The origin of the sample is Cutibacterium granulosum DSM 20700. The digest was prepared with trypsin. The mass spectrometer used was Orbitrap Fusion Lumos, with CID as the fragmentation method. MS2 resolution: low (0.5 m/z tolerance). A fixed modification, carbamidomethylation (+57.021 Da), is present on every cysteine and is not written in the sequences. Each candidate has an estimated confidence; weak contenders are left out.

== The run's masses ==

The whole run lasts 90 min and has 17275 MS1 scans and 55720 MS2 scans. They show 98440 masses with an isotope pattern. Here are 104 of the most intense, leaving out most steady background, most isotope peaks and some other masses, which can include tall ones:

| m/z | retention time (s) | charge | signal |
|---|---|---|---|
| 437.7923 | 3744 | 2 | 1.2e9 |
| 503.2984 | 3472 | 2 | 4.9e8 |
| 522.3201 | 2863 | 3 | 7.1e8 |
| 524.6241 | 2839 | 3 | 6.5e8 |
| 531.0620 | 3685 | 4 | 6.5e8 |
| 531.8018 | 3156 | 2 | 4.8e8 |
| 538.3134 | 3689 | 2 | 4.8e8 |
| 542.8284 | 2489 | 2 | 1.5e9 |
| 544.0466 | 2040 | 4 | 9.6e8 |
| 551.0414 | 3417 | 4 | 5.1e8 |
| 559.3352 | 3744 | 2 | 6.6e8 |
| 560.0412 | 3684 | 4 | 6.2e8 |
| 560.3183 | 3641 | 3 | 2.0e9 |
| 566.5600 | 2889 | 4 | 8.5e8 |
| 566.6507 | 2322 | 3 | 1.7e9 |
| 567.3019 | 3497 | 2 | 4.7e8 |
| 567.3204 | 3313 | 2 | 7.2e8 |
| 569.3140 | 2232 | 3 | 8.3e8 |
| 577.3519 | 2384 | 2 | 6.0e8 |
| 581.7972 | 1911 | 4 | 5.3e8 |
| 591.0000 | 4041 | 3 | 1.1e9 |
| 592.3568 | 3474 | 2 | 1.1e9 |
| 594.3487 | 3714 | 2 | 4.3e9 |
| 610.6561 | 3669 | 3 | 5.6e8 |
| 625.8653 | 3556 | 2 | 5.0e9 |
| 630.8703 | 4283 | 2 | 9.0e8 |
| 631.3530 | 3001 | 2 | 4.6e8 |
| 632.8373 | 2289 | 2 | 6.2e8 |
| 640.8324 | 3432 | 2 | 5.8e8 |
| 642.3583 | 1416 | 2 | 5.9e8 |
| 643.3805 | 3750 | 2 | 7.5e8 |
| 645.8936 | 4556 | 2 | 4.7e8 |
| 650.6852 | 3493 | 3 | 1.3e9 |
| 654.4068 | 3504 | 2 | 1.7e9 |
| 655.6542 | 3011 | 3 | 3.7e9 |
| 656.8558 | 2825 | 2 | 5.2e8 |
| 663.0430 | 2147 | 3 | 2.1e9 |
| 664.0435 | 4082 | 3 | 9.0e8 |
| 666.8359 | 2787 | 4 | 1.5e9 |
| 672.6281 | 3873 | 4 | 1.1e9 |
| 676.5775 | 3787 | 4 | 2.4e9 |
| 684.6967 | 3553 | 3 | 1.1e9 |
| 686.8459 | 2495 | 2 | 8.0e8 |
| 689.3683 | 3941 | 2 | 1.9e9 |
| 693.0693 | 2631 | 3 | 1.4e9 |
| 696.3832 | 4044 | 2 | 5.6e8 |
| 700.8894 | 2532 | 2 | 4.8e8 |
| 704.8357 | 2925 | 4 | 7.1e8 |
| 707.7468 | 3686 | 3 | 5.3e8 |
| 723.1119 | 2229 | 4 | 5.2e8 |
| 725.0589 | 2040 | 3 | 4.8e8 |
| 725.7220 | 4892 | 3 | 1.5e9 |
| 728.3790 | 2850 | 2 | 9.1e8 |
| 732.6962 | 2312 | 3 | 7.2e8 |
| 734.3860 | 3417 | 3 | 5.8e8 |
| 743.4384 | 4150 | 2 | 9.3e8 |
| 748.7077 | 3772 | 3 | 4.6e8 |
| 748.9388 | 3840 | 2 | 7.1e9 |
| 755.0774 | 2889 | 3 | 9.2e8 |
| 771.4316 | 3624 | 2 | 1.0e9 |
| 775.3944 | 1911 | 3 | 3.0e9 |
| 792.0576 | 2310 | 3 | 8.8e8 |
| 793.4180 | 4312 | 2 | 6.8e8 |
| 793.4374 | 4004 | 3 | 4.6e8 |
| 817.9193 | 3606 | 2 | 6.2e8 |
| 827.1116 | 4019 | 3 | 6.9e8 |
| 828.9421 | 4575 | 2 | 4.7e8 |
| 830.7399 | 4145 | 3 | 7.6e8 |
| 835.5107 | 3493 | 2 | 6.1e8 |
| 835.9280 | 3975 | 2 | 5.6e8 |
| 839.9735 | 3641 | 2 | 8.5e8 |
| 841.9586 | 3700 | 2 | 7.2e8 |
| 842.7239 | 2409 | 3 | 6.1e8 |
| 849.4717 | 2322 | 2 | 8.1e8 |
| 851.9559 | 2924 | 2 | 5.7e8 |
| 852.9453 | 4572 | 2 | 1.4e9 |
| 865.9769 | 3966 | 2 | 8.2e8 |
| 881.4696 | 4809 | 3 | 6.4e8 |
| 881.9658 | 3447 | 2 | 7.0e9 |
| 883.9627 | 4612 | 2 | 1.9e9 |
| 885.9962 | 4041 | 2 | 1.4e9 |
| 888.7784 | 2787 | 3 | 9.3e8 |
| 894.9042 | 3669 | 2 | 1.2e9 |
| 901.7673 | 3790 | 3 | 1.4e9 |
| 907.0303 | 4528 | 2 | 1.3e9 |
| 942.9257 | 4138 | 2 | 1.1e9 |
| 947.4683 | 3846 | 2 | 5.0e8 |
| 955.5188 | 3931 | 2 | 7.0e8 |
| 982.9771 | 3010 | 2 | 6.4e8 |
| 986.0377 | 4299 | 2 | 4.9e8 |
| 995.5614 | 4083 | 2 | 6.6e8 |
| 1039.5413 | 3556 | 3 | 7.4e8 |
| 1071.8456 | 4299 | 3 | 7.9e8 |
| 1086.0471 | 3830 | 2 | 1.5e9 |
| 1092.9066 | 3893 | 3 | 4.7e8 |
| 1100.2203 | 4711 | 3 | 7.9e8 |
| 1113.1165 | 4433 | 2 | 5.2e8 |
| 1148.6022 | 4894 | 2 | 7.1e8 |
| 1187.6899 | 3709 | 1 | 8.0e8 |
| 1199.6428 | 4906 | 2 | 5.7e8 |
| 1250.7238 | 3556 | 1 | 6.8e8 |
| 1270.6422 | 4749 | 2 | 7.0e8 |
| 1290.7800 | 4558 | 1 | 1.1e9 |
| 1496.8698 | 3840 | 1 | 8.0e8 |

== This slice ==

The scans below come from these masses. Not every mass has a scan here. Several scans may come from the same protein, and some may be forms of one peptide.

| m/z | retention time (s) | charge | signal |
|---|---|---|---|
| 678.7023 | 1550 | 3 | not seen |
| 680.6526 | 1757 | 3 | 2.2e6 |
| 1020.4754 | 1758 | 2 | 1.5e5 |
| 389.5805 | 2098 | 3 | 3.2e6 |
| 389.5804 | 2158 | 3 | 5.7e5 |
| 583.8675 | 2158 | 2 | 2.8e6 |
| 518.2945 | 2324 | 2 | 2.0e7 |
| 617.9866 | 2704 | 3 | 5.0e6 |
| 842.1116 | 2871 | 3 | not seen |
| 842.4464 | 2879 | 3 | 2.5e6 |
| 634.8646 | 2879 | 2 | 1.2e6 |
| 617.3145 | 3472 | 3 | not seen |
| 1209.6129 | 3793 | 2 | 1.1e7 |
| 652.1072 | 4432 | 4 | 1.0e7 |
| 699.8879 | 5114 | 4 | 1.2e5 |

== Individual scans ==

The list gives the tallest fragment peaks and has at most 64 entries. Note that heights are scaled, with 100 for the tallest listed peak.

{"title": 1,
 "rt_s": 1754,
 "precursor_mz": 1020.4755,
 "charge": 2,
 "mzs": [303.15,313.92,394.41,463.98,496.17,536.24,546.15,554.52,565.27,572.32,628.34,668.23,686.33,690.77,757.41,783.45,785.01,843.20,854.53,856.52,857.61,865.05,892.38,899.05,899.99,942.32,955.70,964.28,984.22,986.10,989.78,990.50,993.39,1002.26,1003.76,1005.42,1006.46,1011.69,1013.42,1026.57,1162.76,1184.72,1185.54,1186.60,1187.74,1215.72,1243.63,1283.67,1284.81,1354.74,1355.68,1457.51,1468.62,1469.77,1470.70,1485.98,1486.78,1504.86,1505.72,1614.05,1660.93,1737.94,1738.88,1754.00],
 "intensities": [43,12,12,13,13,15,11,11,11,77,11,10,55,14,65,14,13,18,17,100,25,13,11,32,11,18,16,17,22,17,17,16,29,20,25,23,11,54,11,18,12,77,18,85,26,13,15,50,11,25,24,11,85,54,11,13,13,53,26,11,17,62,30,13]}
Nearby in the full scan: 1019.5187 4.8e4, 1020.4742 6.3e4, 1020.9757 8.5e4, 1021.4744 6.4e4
Top candidate: LEHGVCSACGIVANPGDQR
Certainty: 0.99
Ions assigned: y2 +QR 303.15, y5 +PGD 572.32, y6 +N 686.33, y7 +A 757.41, y8 +V 856.52, y10 +GI 1026.57, y11 +C 1186.60, y14 +CSA 1504.86, y16 +GV 1660.93, y18(2+) +EH 964.28, b5 536.24, b7 +CS 783.45, b8 +A 854.53, b11 +CGI 1184.72, b12 +V 1283.67, b13 +A 1354.74, b14 +N 1468.62, b17 +PGD 1737.94, a6 or y6-18 668.23, prec-18(2+) 1011.69, y8 M+1 857.61, b11 M+1 1185.54, y11 M+1 1187.74, b12 M+1 1284.81, b13 M+1 1355.68, b14 M+1 1469.77, y14 M+1 1505.72, b17 M+1 1738.88

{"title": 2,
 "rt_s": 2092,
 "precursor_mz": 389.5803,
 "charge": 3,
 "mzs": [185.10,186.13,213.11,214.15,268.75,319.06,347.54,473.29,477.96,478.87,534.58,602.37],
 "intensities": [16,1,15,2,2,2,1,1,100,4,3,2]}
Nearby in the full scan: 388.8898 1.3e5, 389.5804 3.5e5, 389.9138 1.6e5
Top candidate: VLPQLAELRK
Certainty: 0.60
Competing matches: something unlisted - 0.40
Ions assigned: y8(2+) 477.96, y9(2+) +L 534.58, b2 +VL 213.11, a2 185.10

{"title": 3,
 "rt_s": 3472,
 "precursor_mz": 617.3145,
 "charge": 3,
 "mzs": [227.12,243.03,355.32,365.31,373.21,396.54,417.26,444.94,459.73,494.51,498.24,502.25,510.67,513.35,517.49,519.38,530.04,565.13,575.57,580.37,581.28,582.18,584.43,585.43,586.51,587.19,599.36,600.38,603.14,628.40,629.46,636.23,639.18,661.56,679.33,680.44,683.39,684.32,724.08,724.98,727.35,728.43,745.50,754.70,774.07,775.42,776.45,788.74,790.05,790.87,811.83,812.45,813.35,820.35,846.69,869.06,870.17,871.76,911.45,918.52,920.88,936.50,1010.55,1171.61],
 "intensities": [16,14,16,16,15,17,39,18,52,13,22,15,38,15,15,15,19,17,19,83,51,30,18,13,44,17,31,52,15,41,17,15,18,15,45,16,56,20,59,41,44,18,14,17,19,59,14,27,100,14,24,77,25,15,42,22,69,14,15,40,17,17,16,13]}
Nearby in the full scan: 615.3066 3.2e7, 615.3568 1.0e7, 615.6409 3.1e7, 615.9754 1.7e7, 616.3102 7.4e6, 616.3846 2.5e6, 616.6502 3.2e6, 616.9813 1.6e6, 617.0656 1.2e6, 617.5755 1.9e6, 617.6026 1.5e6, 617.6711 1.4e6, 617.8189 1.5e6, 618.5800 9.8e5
Top candidate: IDLGDRDSDALVYLER
Certainty: 0.99
Ions assigned: y3 +LER 417.26, y4 +Y 580.37, y5 +V 679.33, y14(2+) 811.83, y15(2+) +D 869.06, b9(2+) 494.51, b10(2+) +A 530.04, b11 +L 1171.61, b11(2+) 586.51, b12(2+) +V 636.23, b14(2+) +YL 774.07, y5 M+1 680.44

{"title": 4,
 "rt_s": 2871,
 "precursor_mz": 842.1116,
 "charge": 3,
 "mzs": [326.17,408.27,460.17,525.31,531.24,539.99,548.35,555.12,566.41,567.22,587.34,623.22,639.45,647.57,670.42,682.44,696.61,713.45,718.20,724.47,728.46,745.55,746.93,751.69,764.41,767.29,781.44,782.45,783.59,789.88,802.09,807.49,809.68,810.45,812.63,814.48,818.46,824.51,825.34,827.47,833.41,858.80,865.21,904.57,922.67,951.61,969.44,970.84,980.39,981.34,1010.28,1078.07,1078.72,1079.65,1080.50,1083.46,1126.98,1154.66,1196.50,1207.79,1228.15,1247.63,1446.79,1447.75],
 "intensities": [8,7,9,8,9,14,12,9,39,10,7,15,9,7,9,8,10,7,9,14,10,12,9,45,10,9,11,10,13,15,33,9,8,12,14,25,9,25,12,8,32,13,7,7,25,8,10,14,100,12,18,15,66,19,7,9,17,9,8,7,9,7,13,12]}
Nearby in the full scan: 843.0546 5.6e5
Top candidate: ASGGPPVGGELPIDAQPSLGHAQQLK
Certainty: 0.99
Ions assigned: y5 587.34, y6 +H 724.47, y10 1078.72, y10(2+) 539.99, y12(2+) +AQ 639.45, y15(2+) +PID 802.09, y16(2+) +L 858.80, y18(2+) +GE 951.61, y19(2+) +G 980.39, y21(2+) +PV 1078.07, y22(2+) +P 1126.98, y22(3+) 751.69, b7 566.41, b11 922.67, b14 +PID 1247.63, b16 +AQ 1446.79, b21(2+) 969.44, b7-18 548.35, b11-18 904.57, y7 or a10 781.44, b7 M+1 567.22, y10 M+1 1079.65, b16 M+1 1447.75

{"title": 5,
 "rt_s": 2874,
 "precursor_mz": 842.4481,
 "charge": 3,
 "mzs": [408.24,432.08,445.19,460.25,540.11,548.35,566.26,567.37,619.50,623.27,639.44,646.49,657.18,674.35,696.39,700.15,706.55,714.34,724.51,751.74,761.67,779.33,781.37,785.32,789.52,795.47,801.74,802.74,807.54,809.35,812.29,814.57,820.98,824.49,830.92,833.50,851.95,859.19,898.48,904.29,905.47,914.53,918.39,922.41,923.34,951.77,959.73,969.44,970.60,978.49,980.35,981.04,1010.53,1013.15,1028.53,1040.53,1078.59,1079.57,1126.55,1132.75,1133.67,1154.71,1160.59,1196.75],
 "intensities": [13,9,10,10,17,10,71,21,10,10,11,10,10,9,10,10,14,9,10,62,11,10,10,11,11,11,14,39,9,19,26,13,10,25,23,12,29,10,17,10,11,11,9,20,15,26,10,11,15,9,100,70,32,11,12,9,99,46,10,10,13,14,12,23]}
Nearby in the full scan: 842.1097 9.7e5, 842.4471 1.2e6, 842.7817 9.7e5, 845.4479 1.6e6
Top candidate: ASGGPPVGGELPIDAQPSLGHAQQLK at M+1
Certainty: 0.98
Ions assigned: y6 724.51, y7 +G 781.37, y10 +PSL 1078.59, y18(2+) 951.77, y19(2+) +G 980.35, y22(2+) +PPV 1126.55, y22(3+) 751.74, b7 566.26, b8 +G 623.27, b10 +GE 809.35, b11 +L 922.41, b21(2+) 969.44, b7-18 548.35, b7 M+1 567.37, b11 M+1 923.34, y10 M+1 1079.57

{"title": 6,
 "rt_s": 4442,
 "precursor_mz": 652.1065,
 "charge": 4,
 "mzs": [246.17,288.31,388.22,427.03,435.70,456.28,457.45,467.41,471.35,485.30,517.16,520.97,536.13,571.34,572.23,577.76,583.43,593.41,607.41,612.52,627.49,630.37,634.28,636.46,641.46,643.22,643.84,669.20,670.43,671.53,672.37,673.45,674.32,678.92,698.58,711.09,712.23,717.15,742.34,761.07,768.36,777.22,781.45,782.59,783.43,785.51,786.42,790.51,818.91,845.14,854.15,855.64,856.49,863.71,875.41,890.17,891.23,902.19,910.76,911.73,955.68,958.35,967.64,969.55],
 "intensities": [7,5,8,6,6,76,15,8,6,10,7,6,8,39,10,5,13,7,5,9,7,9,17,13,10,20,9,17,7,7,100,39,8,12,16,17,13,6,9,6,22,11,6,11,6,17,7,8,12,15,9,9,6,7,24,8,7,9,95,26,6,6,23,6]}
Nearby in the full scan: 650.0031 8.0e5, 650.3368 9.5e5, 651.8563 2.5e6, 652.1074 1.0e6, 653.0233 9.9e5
Top candidate: unknown

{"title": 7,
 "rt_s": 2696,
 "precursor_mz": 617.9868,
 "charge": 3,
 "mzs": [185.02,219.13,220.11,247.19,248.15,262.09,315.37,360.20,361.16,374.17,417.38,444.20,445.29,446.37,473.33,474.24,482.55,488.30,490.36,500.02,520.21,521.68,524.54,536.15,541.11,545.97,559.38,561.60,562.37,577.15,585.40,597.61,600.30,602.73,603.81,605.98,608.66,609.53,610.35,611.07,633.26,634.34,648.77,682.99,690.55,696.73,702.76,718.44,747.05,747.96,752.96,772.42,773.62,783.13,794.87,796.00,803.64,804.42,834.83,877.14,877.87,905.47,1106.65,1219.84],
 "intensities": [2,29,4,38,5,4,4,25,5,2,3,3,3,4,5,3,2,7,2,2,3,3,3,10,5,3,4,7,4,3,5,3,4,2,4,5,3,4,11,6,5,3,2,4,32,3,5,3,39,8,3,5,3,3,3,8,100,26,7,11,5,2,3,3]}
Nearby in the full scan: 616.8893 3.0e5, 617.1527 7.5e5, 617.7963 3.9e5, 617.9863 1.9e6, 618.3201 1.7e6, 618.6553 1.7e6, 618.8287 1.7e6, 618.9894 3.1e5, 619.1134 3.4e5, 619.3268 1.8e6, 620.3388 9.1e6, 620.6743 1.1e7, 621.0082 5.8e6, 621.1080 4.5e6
Top candidate: VFLLCPHNVNVAPEDK
Certainty: 0.99
Ions assigned: y2 +DK 262.09, y4 +PE 488.30, y5 +A 559.38, y7 +NV 772.42, y11(2+) 610.35, y12(2+) +C 690.55, y13(2+) +L 747.05, y14(2+) +L 803.64, y14(3+) 536.15, y15(2+) +F 877.14, b2 +VF 247.19, b3 +L 360.20, b4 +L 473.33, b12(2+) 682.99, b14(2+) +PE 796.00, y3-17 374.17, a2 219.13, b3 M+1 361.16, y7 M+1 773.62

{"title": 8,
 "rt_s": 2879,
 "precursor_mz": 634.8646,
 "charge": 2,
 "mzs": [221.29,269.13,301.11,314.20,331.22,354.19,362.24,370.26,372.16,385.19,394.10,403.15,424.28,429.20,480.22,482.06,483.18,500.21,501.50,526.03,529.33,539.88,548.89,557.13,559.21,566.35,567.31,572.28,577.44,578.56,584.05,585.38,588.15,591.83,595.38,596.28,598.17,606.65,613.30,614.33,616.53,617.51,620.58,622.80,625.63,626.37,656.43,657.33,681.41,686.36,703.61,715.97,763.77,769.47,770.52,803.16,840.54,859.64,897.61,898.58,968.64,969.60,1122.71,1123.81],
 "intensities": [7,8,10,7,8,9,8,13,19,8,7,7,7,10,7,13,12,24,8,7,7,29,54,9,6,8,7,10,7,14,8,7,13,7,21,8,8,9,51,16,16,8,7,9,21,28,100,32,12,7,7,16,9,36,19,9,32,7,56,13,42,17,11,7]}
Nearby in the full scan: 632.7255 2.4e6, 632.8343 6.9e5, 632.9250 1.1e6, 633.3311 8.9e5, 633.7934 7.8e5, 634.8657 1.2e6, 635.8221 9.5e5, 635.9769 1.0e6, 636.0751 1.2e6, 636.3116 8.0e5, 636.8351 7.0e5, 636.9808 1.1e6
Top candidate: TAQAGALPADLLK
Certainty: 0.99
Ions assigned: y5 559.21, y6 +P 656.43, y7 +L 769.47, y7(2+) 385.19, y8 +A 840.54, y9 +G 897.61, y10 +A 968.64, y11(2+) +Q 548.89, b3 +TAQ 301.11, b4 +A 372.16, b5 +G 429.20, b6 +A 500.21, b7 +L 613.30, b12 1122.71, b4-18 354.19, b7-18 595.38, a7 585.38, b7 M+1 614.33, y6 M+1 657.33, y7 M+1 770.52, y9 M+1 898.58, y10 M+1 969.60, b12 M+1 1123.81

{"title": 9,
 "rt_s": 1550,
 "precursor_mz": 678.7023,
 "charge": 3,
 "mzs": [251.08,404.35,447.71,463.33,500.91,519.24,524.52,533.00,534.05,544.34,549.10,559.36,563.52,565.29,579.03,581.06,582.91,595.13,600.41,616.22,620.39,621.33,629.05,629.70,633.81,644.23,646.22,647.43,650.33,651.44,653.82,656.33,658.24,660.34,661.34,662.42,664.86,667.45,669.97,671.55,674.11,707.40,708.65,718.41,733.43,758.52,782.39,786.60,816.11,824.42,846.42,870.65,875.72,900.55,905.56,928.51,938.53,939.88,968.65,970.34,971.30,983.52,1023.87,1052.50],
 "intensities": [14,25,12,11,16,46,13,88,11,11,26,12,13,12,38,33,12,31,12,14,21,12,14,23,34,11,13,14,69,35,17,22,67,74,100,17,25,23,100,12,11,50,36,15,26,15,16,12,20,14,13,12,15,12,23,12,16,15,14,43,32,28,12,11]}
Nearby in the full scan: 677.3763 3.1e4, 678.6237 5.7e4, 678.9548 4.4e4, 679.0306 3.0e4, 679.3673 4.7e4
Top candidate: TTM[Oxidation]LRVLLGQTALSEGTAR
Certainty: 0.60
Competing matches: something unlisted - 0.40
Ions assigned: y4 404.35, y6 +SE 620.39, y7 +L 733.43, y9 +TA 905.56, y14(2+) 708.65, b4 463.33, b6 +RV 718.41, b10(2+) 565.29, b11(2+) +T 616.22, b15(2+) 816.11

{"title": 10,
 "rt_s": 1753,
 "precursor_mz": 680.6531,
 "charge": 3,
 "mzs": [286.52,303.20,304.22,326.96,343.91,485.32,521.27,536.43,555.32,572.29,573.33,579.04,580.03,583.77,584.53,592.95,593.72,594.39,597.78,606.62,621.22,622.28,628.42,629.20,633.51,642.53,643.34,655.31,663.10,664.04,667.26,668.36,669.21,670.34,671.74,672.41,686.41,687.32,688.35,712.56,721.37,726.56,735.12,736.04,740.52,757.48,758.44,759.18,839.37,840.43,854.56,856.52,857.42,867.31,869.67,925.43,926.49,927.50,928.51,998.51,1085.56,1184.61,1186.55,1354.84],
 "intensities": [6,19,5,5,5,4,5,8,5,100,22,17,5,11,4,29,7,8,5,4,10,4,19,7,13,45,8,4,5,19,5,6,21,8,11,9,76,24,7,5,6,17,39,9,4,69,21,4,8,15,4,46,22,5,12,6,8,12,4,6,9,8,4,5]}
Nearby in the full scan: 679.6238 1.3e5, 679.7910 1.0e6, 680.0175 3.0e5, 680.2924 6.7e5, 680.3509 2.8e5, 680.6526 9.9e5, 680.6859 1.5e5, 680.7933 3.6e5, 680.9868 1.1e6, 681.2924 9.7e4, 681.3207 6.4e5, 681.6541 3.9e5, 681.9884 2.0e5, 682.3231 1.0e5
The same neutral mass as scan 1, at another charge and at about the same time. Recurring here: that scan's b11, b13, y2, y5, y6, y7, y8 and y11.
Top candidate: LEHGVCSACGIVANPGDQR
Certainty: 0.99
Ions assigned: y2 +QR 303.20, y5 +PGD 572.29, y6 +N 686.41, y6(2+) 343.91, y7 +A 757.48, y8 +V 856.52, y9(2+) +I 485.32, y11 +CG 1186.55, b8 854.56, b11 +CGI 1184.61, b11(2+) 592.95, b12(2+) +V 642.53, b13 +A 1354.84, b14(2+) +N 735.12, b17(2+) +PGD 869.67, y5-17 555.32, y13-18(2+) 664.04, b11-18(2+) 583.77, b12-18(2+) 633.51, y5 M+1 573.33, y6 M+1 687.32, y7 M+1 758.44, y8 M+1 857.42

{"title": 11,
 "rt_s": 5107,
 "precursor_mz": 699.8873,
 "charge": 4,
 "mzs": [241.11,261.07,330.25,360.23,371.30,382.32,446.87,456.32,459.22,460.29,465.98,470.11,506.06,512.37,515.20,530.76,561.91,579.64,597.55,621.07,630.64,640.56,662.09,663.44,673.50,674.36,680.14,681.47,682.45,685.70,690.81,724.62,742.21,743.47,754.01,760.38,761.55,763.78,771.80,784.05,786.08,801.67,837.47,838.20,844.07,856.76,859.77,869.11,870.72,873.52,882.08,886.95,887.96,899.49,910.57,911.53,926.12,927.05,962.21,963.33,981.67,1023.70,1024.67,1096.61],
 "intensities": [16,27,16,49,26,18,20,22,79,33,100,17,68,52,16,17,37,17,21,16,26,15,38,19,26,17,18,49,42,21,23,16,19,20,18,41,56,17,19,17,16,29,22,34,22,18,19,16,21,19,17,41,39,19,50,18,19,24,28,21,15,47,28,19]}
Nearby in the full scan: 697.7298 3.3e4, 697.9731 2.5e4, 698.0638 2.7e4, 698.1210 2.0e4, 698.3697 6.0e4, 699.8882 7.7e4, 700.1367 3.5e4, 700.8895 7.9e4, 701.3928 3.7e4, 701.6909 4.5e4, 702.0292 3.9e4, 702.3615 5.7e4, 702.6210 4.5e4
Top candidate: VIAAHGTLFIVAEDVEGEALSTLVVNK at M+1
Certainty: 0.90
Ions assigned: y2 +NK 261.07, y3 +V 360.23, y4 +V 459.22, y6 +TL 673.50, y7 +S 760.38, y8 +L 873.52, y12(2+) 630.64, y13(2+) +V 680.14, y16(2+) +AED 837.47, y17(2+) +V 886.95, b8(2+) 382.32, b9 +F 910.57, b10 +I 1023.70, b10(2+) 512.37, b11(2+) +V 561.91, b12(2+) +A 597.55, b13(2+) +E 662.09, b19(2+) 962.21, y7-17 743.47, y4 M+1 460.29, b9 M+1 911.53, b10 M+1 1024.67

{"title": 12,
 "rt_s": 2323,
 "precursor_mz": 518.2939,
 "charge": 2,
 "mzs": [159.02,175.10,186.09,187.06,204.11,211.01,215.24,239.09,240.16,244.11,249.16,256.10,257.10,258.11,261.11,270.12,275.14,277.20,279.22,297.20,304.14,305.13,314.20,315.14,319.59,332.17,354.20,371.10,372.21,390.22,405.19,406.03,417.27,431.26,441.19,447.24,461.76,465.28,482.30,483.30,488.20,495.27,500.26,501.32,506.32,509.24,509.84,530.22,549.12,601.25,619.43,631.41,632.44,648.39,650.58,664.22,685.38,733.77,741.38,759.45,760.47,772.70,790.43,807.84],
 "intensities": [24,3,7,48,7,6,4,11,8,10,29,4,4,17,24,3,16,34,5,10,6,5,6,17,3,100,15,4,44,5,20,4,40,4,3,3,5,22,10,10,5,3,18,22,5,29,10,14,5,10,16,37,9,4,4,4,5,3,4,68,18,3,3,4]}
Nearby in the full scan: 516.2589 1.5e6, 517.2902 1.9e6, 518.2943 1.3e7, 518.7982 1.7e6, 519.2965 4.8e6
Top candidate: LYQTLLER
Certainty: 0.99
Ions assigned: y1 +R 175.10, y2 +E 304.14, y3 +L 417.27, y4 +L 530.22, y5 +T 631.41, y6 +Q 759.45, y7(2+) +Y 461.76, b2 +LY 277.20, b3 +Q 405.19, b4 +T 506.32, b5 +L 619.43, y6-18 741.38, b4-18 488.20, a2 249.16, prec-18(2+) 509.24, b3 M+1 406.03, y5 M+1 632.44, y6 M+1 760.47

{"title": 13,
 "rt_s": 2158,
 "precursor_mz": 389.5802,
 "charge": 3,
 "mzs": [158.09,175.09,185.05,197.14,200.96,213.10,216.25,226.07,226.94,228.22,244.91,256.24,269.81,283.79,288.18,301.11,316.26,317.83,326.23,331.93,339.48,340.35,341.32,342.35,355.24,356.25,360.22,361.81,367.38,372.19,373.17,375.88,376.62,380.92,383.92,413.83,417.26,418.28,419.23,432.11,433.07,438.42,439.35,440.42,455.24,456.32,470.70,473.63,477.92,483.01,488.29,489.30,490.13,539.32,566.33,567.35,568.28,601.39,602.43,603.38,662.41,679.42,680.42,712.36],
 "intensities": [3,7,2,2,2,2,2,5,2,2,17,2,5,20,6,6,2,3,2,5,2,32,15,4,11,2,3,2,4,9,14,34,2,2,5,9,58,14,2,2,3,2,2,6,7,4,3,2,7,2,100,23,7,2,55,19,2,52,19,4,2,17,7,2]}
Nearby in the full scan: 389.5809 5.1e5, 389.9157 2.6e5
Top candidate: KVLPQLAELR
Certainty: 0.99
Ions assigned: y1 +R 175.09, y2 +L 288.18, y3 +E 417.26, y4 +A 488.29, y4(2+) 244.91, y5 +L 601.39, y7(2+) +PQ 413.83, b4 438.42, b5 +Q 566.33, b5(2+) 283.79, b6 +L 679.42, b6(2+) 340.35, b7(2+) +A 375.88, b8(2+) +E 440.42, y1-17 158.09, y3 M+1 418.28, y4 M+1 489.30, b5 M+1 567.35, y5 M+1 602.43, b6 M+1 680.42

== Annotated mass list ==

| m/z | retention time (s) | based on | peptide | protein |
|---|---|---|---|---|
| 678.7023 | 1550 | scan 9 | TTM[Oxidation]LRVLLGQTALSEGTAR (uncertain) | ABC transporter ATP-binding protein (U1GFQ1), if the peptide is right |
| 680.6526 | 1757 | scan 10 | LEHGVCSACGIVANPGDQR | CT398-like coiled coil hairpin domain-containing protein (U1GFU8) |
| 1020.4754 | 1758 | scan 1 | LEHGVCSACGIVANPGDQR | CT398-like coiled coil hairpin domain-containing protein (U1GFU8) |
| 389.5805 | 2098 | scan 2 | VLPQLAELRK (uncertain) | CT398-like coiled coil hairpin domain-containing protein (U1GFU8), if the peptide is right |
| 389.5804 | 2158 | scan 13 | KVLPQLAELR | CT398-like coiled coil hairpin domain-containing protein (U1GFU8) |
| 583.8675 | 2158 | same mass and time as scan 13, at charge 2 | KVLPQLAELR | CT398-like coiled coil hairpin domain-containing protein (U1GFU8) |
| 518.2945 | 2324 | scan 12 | LYQTLLER | CT398-like coiled coil hairpin domain-containing protein (U1GFU8) |
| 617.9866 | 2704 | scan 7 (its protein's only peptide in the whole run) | VFLLCPHNVNVAPEDK | sepF (rests on one peptide) |
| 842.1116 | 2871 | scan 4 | ASGGPPVGGELPIDAQPSLGHAQQLK | Flavin reductase-like protein (U1FCW8) |
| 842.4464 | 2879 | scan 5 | ASGGPPVGGELPIDAQPSLGHAQQLK at M+1 | Flavin reductase-like protein (U1FCW8) |
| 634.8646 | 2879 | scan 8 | TAQAGALPADLLK | CT398-like coiled coil hairpin domain-containing protein (U1GFU8) |
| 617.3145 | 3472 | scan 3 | IDLGDRDSDALVYLER | Flavin reductase-like protein (U1FCW8) |
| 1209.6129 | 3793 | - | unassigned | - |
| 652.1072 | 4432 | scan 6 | unassigned | - |
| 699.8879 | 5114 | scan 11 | VIAAHGTLFIVAEDVEGEALSTLVVNK at M+1 | groEL |

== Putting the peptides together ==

- Scans 1, 8, 10, 12 and 13: 4 peptides of CT398-like coiled coil hairpin domain-containing protein (H641_07507, U1GFU8). These scans cover residues 29-38, 171-191 and 199-217 of its 241 residues. Scan 2 may belong here too.
- Scans 3, 4 and 5: 2 peptides of Flavin reductase-like protein (H641_04508, U1FCW8). These scans cover residues 7-32 and 164-179 of its 186 residues.